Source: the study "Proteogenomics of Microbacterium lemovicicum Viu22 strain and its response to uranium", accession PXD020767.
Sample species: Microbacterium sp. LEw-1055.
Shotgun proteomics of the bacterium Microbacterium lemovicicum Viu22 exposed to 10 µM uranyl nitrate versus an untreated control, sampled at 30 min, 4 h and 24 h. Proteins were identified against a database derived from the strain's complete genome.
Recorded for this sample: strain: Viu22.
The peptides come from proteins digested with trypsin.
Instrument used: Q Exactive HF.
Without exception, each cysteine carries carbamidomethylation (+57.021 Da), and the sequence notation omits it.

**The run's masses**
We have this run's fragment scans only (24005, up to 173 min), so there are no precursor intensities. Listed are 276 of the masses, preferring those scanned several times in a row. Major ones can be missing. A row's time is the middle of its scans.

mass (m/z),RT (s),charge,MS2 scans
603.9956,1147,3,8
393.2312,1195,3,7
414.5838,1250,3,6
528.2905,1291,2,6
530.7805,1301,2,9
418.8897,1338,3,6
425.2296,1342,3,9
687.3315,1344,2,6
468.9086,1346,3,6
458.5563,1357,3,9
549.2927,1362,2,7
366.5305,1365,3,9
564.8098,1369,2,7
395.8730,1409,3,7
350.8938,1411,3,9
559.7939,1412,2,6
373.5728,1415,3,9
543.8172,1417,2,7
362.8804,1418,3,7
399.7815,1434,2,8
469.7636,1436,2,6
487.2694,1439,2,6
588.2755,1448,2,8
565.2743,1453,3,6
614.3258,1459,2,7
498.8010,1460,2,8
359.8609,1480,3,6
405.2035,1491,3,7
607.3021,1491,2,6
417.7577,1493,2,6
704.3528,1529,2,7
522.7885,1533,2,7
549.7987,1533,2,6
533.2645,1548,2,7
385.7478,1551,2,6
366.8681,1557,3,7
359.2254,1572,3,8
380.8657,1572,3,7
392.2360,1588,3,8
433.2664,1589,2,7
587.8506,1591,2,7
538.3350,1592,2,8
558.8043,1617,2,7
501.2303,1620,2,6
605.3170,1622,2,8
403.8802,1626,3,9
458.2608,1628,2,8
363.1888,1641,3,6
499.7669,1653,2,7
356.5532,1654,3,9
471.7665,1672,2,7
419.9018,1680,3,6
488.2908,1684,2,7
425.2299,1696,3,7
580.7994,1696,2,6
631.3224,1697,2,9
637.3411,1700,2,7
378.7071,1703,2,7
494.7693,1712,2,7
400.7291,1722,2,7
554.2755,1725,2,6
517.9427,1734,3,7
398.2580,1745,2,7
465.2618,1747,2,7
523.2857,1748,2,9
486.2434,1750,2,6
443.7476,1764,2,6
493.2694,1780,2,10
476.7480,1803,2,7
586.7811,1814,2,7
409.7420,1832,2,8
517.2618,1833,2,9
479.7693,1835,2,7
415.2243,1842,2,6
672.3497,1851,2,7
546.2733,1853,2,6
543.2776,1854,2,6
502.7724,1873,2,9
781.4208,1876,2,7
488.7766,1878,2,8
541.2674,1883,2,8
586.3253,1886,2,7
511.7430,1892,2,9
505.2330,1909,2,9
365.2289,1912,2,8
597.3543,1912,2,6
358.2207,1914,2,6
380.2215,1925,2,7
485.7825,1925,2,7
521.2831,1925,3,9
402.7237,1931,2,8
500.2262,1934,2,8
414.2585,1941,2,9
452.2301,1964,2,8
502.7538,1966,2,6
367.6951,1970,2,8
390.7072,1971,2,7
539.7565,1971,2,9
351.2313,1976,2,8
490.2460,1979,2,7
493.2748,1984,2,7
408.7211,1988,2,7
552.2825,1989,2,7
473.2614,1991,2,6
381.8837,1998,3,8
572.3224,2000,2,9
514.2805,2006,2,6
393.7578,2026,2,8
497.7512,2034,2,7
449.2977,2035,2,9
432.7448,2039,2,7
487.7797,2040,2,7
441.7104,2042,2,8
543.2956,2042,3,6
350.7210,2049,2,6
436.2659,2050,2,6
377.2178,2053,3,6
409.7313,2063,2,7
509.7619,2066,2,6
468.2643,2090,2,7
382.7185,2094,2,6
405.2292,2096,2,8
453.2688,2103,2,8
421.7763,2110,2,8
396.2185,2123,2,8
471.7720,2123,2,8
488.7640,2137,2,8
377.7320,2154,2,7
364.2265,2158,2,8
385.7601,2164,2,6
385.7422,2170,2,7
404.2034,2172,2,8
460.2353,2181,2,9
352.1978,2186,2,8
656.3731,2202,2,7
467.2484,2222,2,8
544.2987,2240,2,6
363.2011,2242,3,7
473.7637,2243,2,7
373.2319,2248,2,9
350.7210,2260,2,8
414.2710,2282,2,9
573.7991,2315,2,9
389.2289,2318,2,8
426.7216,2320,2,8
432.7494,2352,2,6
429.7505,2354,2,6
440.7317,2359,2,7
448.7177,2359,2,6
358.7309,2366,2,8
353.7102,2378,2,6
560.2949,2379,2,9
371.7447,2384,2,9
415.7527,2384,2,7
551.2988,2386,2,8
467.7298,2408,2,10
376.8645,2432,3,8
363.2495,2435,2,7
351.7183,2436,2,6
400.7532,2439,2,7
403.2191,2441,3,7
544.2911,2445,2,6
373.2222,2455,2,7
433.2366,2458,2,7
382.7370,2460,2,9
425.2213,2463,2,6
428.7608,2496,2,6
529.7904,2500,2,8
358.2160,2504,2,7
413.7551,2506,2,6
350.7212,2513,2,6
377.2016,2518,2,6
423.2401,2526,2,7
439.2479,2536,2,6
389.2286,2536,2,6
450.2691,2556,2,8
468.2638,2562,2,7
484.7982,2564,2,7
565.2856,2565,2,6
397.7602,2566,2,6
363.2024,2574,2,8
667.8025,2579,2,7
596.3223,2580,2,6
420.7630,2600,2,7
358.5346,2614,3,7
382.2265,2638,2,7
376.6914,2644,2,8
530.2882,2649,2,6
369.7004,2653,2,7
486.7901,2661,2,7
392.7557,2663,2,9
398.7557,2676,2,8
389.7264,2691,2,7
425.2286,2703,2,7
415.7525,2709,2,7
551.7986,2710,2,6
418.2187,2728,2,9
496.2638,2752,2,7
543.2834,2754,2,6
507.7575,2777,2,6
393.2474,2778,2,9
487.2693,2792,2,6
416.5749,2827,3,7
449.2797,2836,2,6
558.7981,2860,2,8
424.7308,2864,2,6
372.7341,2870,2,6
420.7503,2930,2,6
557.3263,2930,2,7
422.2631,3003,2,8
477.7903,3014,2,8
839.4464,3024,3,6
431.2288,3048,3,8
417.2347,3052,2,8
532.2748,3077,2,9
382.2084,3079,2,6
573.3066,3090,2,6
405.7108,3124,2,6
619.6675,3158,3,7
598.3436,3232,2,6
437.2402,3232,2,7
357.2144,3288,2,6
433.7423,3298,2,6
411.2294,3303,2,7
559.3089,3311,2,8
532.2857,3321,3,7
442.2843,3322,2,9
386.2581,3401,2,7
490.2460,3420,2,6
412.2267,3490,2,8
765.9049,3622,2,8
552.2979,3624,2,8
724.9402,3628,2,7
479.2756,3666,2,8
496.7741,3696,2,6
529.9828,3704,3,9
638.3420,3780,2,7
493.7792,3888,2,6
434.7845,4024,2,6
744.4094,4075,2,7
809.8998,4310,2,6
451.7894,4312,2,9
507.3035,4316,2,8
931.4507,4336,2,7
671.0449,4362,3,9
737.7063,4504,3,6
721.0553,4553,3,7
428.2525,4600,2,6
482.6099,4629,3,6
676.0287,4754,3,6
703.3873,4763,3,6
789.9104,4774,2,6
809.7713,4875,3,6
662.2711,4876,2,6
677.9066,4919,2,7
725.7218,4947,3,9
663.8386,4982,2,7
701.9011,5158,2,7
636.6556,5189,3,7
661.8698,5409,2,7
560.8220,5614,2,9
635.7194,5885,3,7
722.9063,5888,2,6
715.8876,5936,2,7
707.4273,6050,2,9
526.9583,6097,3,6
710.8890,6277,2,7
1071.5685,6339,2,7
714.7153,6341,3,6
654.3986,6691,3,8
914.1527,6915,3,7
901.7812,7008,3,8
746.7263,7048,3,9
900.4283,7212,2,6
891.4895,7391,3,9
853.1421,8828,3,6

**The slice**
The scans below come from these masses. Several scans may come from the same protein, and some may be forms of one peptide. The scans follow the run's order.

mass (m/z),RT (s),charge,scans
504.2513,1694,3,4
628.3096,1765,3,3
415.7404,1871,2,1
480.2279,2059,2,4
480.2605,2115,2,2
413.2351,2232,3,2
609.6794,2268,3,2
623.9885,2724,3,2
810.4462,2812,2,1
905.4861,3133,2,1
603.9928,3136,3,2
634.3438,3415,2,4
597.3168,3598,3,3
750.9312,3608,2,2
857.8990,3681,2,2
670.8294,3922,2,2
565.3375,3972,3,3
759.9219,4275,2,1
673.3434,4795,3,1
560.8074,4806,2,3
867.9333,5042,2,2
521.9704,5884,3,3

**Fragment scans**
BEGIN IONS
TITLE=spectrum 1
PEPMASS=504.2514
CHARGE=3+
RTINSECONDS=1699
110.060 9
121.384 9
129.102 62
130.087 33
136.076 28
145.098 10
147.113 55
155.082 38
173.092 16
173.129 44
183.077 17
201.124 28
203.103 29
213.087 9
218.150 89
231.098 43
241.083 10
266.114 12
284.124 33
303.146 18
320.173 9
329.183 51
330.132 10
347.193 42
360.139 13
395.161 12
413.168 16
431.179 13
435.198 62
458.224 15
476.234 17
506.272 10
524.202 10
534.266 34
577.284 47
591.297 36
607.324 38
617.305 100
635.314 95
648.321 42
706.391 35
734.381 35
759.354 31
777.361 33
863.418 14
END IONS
Likeliest peptide: YRDVTVEATEEAK
Posterior probability: 0.99
Source protein: DNA-directed RNA polymerase subunit beta' (rpoC, A0A4Y3QLJ9, Microbacterium testaceum) (or a close relative)
Fragment ions: [(129.10, "y1-18"), (130.09, "y1-17"), (136.08, "imm Y"), (145.10, "AT-28 internal"), (147.11, "y1"), (155.08, "AT-18 internal"), (173.09, "AT internal"), (201.12, "y2-17"), (203.10, "TE-28 internal"), (213.09, "TE-18 internal"), (218.15, "y2"), (231.10, "TE internal"), (303.15, "b2-17"), (320.17, "b2"), (329.18, "y3-18"), (330.13, "EEA internal"), (347.19, "y3"), (360.14, "TEE internal"), (431.18, "EATE internal"), (435.20, "b3"), (458.22, "y4-18"), (476.23, "y4"), (506.27, "a4"), (534.27, "b4"), (577.28, "y5"), (617.31, "b5-18"), (635.31, "b5"), (648.32, "y6"), (706.39, "a6"), (734.38, "b6"), (759.35, "y7-18"), (777.36, "y7"), (863.42, "b7")]

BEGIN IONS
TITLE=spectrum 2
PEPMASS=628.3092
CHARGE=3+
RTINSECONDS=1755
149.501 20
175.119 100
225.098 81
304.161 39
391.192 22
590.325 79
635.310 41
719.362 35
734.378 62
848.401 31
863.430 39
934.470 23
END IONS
Against scan 1, this peptide measures about 372.17 Da heavier. Recurring here: scan 1's b5, b6 and b7. Moved by the same mass: that scan's y2 to 590.33 (y5 here), y3 to 719.36 (y6 here), y4 to 848.40 (y7 here).
Likeliest peptide: YRDVTVEATEEAKSER
Posterior probability: 0.99
Source protein: DNA-directed RNA polymerase subunit beta' (rpoC, A0A4Y3QLJ9, Microbacterium testaceum) (or a close relative)
Fragment ions: [(175.12, "y1"), (304.16, "y2"), (391.19, "y3"), (590.33, "y5"), (635.31, "b5"), (719.36, "y6"), (734.38, "b6"), (848.40, "y7"), (863.43, "b7"), (934.47, "b8")]

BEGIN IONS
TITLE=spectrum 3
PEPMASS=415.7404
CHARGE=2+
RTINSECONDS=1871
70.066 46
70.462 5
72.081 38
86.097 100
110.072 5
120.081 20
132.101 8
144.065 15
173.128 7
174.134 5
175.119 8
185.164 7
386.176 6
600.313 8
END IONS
Likeliest peptide: LTGRGDVL
Posterior probability: 0.90
Source protein: Sugar phosphate nucleotidyltransferase (NMQ05_06225, A0ACD4B9V6, Microbacterium maritypicum)
Fragment ions: [(72.08, "imm V"), (86.10, "imm L/I"), (132.10, "y1"), (386.18, "GRGD internal"), (600.31, "b6")]

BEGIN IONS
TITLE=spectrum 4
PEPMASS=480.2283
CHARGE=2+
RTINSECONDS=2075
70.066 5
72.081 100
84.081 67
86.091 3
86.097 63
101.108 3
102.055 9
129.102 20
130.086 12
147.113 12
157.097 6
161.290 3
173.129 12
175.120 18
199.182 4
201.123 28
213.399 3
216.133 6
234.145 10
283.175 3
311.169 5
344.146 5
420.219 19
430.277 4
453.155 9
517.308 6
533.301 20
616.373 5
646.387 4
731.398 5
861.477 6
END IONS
Likeliest peptide: unidentified

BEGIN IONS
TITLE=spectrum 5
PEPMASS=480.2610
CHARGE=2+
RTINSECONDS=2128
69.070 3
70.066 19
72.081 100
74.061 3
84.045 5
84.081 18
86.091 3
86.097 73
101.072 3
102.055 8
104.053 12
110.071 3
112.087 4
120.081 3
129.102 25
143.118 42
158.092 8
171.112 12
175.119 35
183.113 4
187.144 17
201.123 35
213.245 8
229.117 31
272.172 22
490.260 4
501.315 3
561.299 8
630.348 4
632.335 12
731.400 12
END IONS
Likeliest peptide: VEVAASLDR
Posterior probability: 0.99
Source protein: DNA-directed RNA polymerase subunit beta' (rpoC, A0A4Y3QLJ9, Microbacterium testaceum)
Fragment ions: [(72.08, "imm V"), (84.05, "imm E-18"), (86.10, "imm L/I"), (102.06, "imm E"), (112.09, "imm R-17"), (143.12, "VA-28 internal"), (158.09, "y1-17"), (171.11, "VA internal"), (175.12, "y1"), (201.12, "a2"), (229.12, "b2"), (490.26, "y4"), (561.30, "y5"), (632.34, "y6"), (731.40, "y7")]

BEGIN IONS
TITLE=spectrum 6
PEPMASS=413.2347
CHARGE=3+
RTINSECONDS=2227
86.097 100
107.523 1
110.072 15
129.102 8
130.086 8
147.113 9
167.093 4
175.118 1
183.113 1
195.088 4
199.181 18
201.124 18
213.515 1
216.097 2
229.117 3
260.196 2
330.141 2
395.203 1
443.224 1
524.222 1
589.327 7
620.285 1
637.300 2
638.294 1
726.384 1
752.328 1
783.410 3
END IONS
Likeliest peptide: LIDLGHSQNIK
Posterior probability: 0.99
Source protein: DNA-directed RNA polymerase subunit beta' (rpoC, A0A4Y3QLJ9, Microbacterium testaceum)
Fragment ions: [(86.10, "imm L/I"), (110.07, "imm H"), (129.10, "y1-18"), (130.09, "y1-17"), (147.11, "y1"), (167.09, "GH-28 internal"), (195.09, "GH internal"), (199.18, "a2"), (201.12, "ID-28 internal"), (216.10, "SQ internal"), (229.12, "ID internal"), (260.20, "y2"), (330.14, "SQN internal"), (395.20, "LGHS internal"), (443.22, "SQNI internal"), (589.33, "y5"), (726.38, "y6"), (783.41, "y7")]

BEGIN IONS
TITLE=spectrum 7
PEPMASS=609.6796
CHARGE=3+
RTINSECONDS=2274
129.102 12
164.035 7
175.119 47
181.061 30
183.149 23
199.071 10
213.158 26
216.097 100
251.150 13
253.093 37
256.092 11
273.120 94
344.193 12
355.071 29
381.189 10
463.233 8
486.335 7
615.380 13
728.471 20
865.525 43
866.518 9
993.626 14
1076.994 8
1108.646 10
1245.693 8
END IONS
Likeliest peptide: SQGVPIHDKHIEVIVR
Posterior probability: 0.99
Source protein: DNA-directed RNA polymerase subunit beta' (rpoC, A0A4Y3QLJ9, Microbacterium testaceum)
Fragment ions: [(175.12, "y1"), (199.07, "b2-17"), (213.16, "VI internal"), (216.10, "b2"), (251.15, "IH internal"), (253.09, "HD internal"), (256.09, "b3-17"), (273.12, "b3"), (381.19, "HDK internal"), (463.23, "PIHD internal"), (486.34, "y4"), (615.38, "y5"), (728.47, "y6"), (865.53, "y7"), (993.63, "y8"), (1108.65, "y9"), (1245.69, "y10")]

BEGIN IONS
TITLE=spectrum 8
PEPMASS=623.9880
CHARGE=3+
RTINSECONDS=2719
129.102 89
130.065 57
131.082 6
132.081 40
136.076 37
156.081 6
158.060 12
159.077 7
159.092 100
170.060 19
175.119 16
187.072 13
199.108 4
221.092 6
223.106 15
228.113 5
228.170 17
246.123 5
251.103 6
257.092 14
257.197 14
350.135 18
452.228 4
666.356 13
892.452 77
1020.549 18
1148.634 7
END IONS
Likeliest peptide: WSYGEVKKPETINYR
Posterior probability: 0.90
Source protein: a variant or close relative of DNA-directed RNA polymerase subunit beta' (rpoC, A0A4Y3QLJ9, Microbacterium testaceum)
Fragment ions: [(136.08, "imm Y"), (159.08, "GE-28 internal"), (159.09, "imm W"), (175.12, "y1"), (187.07, "GE internal"), (221.09, "YG internal"), (223.11, "SY-28 internal"), (228.17, "VK internal"), (246.12, "a2"), (251.10, "SY internal"), (257.20, "KK internal"), (350.14, "YGE internal"), (452.23, "y3"), (666.36, "y5"), (892.45, "y7"), (1020.55, "y8"), (1148.63, "y9")]

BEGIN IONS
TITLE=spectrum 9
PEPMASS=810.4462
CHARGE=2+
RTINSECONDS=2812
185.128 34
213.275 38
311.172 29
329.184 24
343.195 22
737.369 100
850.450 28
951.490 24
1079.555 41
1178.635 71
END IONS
Likeliest peptide: IAASVVQTLPEAHAGR
Posterior probability: 0.90
Fragment ions: [(185.13, "b2"), (343.20, "b4"), (737.37, "y7"), (850.45, "y8"), (951.49, "y9"), (1079.56, "y10"), (1178.64, "y11")]

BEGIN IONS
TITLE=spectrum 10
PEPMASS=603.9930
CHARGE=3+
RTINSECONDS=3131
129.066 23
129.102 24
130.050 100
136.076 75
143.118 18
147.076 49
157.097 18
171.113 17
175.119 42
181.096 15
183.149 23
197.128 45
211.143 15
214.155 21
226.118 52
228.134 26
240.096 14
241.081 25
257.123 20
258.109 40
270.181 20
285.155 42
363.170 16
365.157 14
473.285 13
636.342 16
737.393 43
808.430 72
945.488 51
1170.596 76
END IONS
Likeliest peptide: LGVQIEPQHATYGQIR
Posterior probability: 0.99
Fragment ions: [(129.10, "GV-28 internal"), (136.08, "imm Y"), (143.12, "a2"), (157.10, "GV internal"), (171.11, "b2"), (175.12, "y1"), (226.12, "PQ internal"), (228.13, "VQ internal"), (270.18, "b3"), (285.16, "GVQ internal"), (473.29, "y4"), (636.34, "y5"), (737.39, "y6"), (808.43, "y7"), (945.49, "y8"), (1170.60, "y10")]

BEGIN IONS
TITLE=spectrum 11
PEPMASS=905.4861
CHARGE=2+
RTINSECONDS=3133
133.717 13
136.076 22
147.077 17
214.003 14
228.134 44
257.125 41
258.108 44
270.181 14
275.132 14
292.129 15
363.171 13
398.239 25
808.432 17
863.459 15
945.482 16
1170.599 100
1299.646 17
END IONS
The same neutral mass as scan 10, in a different charge state and at about the same time. The peaks in common include scan 10's b3, y7, y8 and y10.
Likeliest peptide: LGVQIEPQHATYGQIR
Posterior probability: 0.90
Fragment ions: [(136.08, "imm Y"), (228.13, "VQ internal"), (270.18, "b3"), (398.24, "b4"), (808.43, "y7"), (945.48, "y8"), (1170.60, "y10"), (1299.65, "y11")]

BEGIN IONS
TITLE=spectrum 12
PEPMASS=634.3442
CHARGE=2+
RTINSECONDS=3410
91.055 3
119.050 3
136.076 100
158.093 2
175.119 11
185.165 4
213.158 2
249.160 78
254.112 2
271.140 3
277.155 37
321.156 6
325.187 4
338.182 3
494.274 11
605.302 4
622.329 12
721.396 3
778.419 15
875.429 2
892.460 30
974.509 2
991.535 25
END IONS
Likeliest peptide: YLVNGVQGVYR
Posterior probability: 0.99
Source protein: DNA-directed RNA polymerase subunit beta' (rpoC, A0A4Y3QLJ9, Microbacterium testaceum)
Fragment ions: [(136.08, "imm Y"), (158.09, "y1-17"), (175.12, "y1"), (185.17, "LV-28 internal"), (213.16, "LV internal"), (249.16, "a2"), (271.14, "VNG internal"), (277.16, "b2"), (321.16, "y2-17"), (338.18, "y2"), (494.27, "y4"), (605.30, "y5-17"), (622.33, "y5"), (721.40, "y6"), (778.42, "y7"), (875.43, "y8-17"), (892.46, "y8"), (974.51, "y9-17"), (991.54, "y9")]

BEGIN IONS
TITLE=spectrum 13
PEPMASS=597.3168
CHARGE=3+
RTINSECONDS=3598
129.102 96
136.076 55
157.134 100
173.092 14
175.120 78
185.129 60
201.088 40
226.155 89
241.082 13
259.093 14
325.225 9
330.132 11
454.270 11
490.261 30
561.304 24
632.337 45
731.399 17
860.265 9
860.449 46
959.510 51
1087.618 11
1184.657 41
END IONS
Compared with scan 5, this peptide measures about 830.42 Da heavier. Shared peaks include scan 5's y1, y4, y5, y6 and y7.
Likeliest peptide: LAEEYPKVEVAASLDR
Posterior probability: 0.99
Source protein: DNA-directed RNA polymerase subunit beta' (rpoC, A0A4Y3QLJ9, Microbacterium testaceum)
Fragment ions: [(136.08, "imm Y"), (157.13, "a2"), (173.09, "AE-28 internal"), (175.12, "y1"), (185.13, "b2"), (201.09, "AE internal"), (226.16, "PK internal"), (241.08, "EE-18 internal"), (259.09, "EE internal"), (325.23, "PKV internal"), (330.13, "AEE internal"), (454.27, "PKVE internal"), (490.26, "y4"), (561.30, "y5"), (632.34, "y6"), (731.40, "y7"), (860.45, "y8"), (959.51, "y9"), (1087.62, "y10"), (1184.66, "y11")]

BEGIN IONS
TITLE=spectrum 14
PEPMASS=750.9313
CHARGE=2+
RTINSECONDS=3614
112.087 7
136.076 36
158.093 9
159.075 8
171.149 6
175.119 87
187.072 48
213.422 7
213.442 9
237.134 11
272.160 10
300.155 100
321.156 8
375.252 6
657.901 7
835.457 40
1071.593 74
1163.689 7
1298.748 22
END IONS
Likeliest peptide: GEIIPRPIISSYR
Posterior probability: 0.90
Source protein: DNA-directed RNA polymerase subunit beta' (rpoC, A0A4Y3QLJ9, Microbacterium testaceum)
Fragment ions: [(112.09, "imm R-17"), (136.08, "imm Y"), (158.09, "y1-17"), (159.08, "a2"), (175.12, "y1"), (187.07, "b2"), (272.16, "a3"), (300.16, "b3"), (321.16, "y2-17"), (657.90, "y11^2+"), (835.46, "y7"), (1071.59, "y9-17"), (1163.69, "b11")]

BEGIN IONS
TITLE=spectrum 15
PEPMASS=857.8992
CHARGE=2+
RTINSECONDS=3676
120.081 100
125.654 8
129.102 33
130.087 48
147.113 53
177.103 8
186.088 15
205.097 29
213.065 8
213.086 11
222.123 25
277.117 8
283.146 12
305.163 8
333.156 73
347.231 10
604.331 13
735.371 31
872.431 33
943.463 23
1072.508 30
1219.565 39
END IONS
Likeliest peptide: FGQYFEAHMGAESIK
Posterior probability: 0.99
Source protein: DNA-directed RNA polymerase subunit beta' (rpoC, A0A4Y3QLJ9, Microbacterium testaceum)
Fragment ions: [(120.08, "imm F"), (129.10, "y1-18"), (130.09, "y1-17"), (147.11, "y1"), (177.10, "a2"), (186.09, "GQ internal"), (205.10, "b2"), (277.12, "FE internal"), (305.16, "a3"), (333.16, "b3"), (347.23, "y3"), (604.33, "y6"), (735.37, "y7"), (872.43, "y8"), (943.46, "y9"), (1072.51, "y10")]

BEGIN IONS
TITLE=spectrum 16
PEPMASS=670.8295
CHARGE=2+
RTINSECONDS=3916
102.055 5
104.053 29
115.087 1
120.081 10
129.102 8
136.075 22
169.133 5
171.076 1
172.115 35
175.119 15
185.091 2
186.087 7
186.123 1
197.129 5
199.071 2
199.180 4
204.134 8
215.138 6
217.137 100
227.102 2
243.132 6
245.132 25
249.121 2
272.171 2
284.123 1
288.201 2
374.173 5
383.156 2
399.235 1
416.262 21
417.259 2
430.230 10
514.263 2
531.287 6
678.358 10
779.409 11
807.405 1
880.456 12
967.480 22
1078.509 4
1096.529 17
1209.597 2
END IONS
Likeliest peptide: MLESTTFDQIR
Posterior probability: 0.50
Other candidates: MLESTTFDQLR [0.50]
Source protein: DNA-directed RNA polymerase subunit beta' (rpoC, A0A4Y3QLJ9, Microbacterium testaceum)
Fragment ions for the leading candidate: [(102.06, "imm E"), (104.05, "imm M"), (120.08, "imm F"), (175.12, "y1"), (215.14, "LE-28 internal"), (217.14, "a2"), (243.13, "LE internal"), (245.13, "b2"), (249.12, "TF internal"), (288.20, "y2"), (374.17, "b3"), (399.24, "y3-17"), (416.26, "y3"), (514.26, "y4-17"), (531.29, "y4"), (678.36, "y5"), (779.41, "y6"), (880.46, "y7"), (967.48, "y8"), (1078.51, "y9-18"), (1096.53, "y9"), (1209.60, "y10")]

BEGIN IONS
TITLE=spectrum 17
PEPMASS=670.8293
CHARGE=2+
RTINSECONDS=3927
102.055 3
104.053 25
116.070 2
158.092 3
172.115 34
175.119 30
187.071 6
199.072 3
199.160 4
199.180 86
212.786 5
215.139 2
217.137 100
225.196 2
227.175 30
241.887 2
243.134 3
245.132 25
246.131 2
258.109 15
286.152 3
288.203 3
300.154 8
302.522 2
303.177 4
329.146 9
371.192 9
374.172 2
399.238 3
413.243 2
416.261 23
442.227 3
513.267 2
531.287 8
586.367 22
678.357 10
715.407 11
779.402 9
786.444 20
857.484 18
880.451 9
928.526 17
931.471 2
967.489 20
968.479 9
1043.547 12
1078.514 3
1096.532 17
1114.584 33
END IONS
Likeliest peptide: MLESTTFDQIR
Posterior probability: 0.50
Other candidates: MLESTTFDQLR [0.50]
Source protein: DNA-directed RNA polymerase subunit beta' (rpoC, A0A4Y3QLJ9, Microbacterium testaceum)
Fragment ions for the leading candidate: [(102.06, "imm E"), (104.05, "imm M"), (158.09, "y1-17"), (175.12, "y1"), (215.14, "LE-28 internal"), (217.14, "a2"), (243.13, "LE internal"), (245.13, "b2"), (288.20, "y2"), (374.17, "b3"), (399.24, "y3-17"), (416.26, "y3"), (531.29, "y4"), (678.36, "y5"), (779.40, "y6"), (880.45, "y7"), (967.49, "y8"), (1078.51, "y9-18"), (1096.53, "y9")]
Probable co-eluting peptide: IIADAAAEGLIQR [z=2] - b2 227.18, y2 303.18, y5 586.37, y6 715.41, y7 786.44, y8 857.48, y9 928.53, y10 1043.55, y11 1114.58

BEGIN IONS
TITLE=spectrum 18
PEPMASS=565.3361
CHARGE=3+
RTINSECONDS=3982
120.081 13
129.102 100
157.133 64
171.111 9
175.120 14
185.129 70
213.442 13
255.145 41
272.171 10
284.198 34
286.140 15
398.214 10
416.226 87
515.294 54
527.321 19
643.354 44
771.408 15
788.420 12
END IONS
Likeliest peptide: IAVLKDGLLQQVGSPR
Posterior probability: 0.99
Source protein: Sn-glycerol-3-phosphate ABC transporter ATP-binding protein UgpC (ugpC, A0ACD4B422, Microbacterium maritypicum)
Fragment ions: [(157.13, "a2"), (175.12, "y1"), (185.13, "b2"), (255.15, "y2-17"), (272.17, "y2"), (284.20, "b3"), (286.14, "DGL internal"), (398.21, "y4-18"), (416.23, "y4"), (515.29, "y5"), (643.35, "y6"), (771.41, "y7")]

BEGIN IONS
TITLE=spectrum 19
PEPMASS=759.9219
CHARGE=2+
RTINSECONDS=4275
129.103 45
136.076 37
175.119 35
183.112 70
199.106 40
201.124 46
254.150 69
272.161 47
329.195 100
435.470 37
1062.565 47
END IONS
Likeliest peptide: VTAIAYETVQLPGR picked at isotope +1
Posterior probability: 0.90
Fragment ions: [(136.08, "imm Y"), (175.12, "y1"), (183.11, "b2-18"), (201.12, "b2"), (254.15, "b3-18"), (272.16, "b3"), (329.20, "y3"), (1062.57, "y9")]

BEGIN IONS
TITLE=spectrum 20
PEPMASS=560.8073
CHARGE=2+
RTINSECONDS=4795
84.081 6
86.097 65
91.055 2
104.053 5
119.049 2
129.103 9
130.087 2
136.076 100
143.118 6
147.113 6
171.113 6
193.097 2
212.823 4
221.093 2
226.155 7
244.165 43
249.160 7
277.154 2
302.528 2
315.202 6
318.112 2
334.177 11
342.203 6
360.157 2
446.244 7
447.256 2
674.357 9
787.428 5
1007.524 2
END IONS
Likeliest peptide: LGYLLDMAPK
Posterior probability: 0.99
Source protein: DNA-directed RNA polymerase subunit beta' (rpoC, A0A4Y3QLJ9, Microbacterium testaceum)
Fragment ions: [(84.08, "imm K-17"), (86.10, "imm L/I"), (104.05, "imm M"), (129.10, "y1-18"), (130.09, "y1-17"), (136.08, "imm Y"), (143.12, "a2"), (147.11, "y1"), (171.11, "b2"), (193.10, "GY-28 internal"), (221.09, "GY internal"), (226.16, "y2-18"), (244.17, "y2"), (249.16, "YL-28 internal"), (277.15, "YL internal"), (315.20, "y3"), (318.11, "DMA internal"), (334.18, "b3"), (342.20, "LLD internal"), (360.16, "LDM internal"), (446.24, "y4"), (447.26, "b4"), (674.36, "y6"), (1007.52, "y9")]

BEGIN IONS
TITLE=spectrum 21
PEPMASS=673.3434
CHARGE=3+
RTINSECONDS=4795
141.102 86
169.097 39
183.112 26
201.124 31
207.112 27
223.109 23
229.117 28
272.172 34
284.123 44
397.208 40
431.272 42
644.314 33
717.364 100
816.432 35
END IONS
Likeliest peptide: LDPALDTTFDIVGGGDQRK
Posterior probability: 0.90
Fragment ions: [(141.10, "PA-28 internal"), (169.10, "PA internal"), (201.12, "a2"), (229.12, "b2"), (284.12, "DPA internal"), (397.21, "b4"), (431.27, "y3"), (717.36, "y7"), (816.43, "y8")]

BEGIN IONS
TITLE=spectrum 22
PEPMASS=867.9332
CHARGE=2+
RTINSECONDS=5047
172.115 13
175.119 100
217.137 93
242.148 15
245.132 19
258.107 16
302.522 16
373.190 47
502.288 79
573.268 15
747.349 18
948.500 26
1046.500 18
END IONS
Likeliest peptide: MLQEAVDALFDNGRR
Posterior probability: 0.90
Source protein: DNA-directed RNA polymerase subunit beta' (rpoC, A0A4Y3QLJ9, Microbacterium testaceum)
Fragment ions: [(175.12, "y1"), (217.14, "a2"), (242.15, "LQ internal"), (245.13, "b2"), (258.11, "QE internal"), (373.19, "b3"), (502.29, "y4"), (573.27, "b5"), (747.35, "y6-17"), (948.50, "y8"), (1046.50, "y9-17")]

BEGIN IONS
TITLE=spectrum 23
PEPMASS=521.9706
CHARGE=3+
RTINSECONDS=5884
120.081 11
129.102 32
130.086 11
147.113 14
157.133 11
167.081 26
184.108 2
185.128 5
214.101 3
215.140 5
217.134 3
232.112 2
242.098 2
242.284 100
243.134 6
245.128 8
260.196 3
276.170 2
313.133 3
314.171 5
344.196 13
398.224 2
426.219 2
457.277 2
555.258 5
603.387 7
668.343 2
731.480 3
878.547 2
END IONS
Likeliest peptide: QMALELFKPFVIK
Posterior probability: 0.90
Source protein: DNA-directed RNA polymerase subunit beta' (rpoC, A0A4Y3QLJ9, Microbacterium testaceum)
Fragment ions: [(120.08, "imm F"), (129.10, "y1-18"), (130.09, "y1-17"), (147.11, "y1"), (232.11, "a2"), (242.10, "b2-18"), (260.20, "y2"), (313.13, "b3-18"), (314.17, "ALE internal"), (344.20, "PFV internal"), (426.22, "b4-18"), (457.28, "PFVI internal"), (555.26, "b5-18"), (603.39, "y5"), (668.34, "b6-18"), (731.48, "y6"), (878.55, "y7")]

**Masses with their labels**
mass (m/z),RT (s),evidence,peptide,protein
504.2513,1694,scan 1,YRDVTVEATEEAK,rpoC (or a close relative)
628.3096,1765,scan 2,YRDVTVEATEEAKSER,rpoC (or a close relative)
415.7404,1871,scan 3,LTGRGDVL,Sugar phosphate nucleotidyltransferase (A0ACD4B9V6)
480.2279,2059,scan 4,not assigned,-
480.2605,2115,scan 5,VEVAASLDR,rpoC
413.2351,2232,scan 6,LIDLGHSQNIK,rpoC
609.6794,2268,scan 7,SQGVPIHDKHIEVIVR,rpoC
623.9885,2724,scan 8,WSYGEVKKPETINYR,a variant or close relative of rpoC
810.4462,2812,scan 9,IAASVVQTLPEAHAGR,-
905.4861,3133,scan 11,LGVQIEPQHATYGQIR,-
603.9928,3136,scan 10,LGVQIEPQHATYGQIR,-
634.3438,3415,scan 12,YLVNGVQGVYR,rpoC
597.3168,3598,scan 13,LAEEYPKVEVAASLDR,rpoC
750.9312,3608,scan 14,GEIIPRPIISSYR,rpoC
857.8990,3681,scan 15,FGQYFEAHMGAESIK,rpoC
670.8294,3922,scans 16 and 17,MLESTTFDQIR (I or L uncertain),rpoC
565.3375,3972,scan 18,IAVLKDGLLQQVGSPR,ugpC
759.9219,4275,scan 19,VTAIAYETVQLPGR picked at isotope +1,-
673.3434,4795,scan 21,LDPALDTTFDIVGGGDQRK,-
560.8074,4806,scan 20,LGYLLDMAPK,rpoC
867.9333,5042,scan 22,MLQEAVDALFDNGRR,rpoC
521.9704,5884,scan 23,QMALELFKPFVIK,rpoC

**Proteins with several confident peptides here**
- Scans 1, 2, 5, 6, 7, 8, 12, 13, 14, 15, 16, 17, 20, 22 and 23: 14 peptides of DNA-directed RNA polymerase subunit beta' (rpoC, A0A4Y3QLJ9, Microbacterium testaceum) or of its close relatives.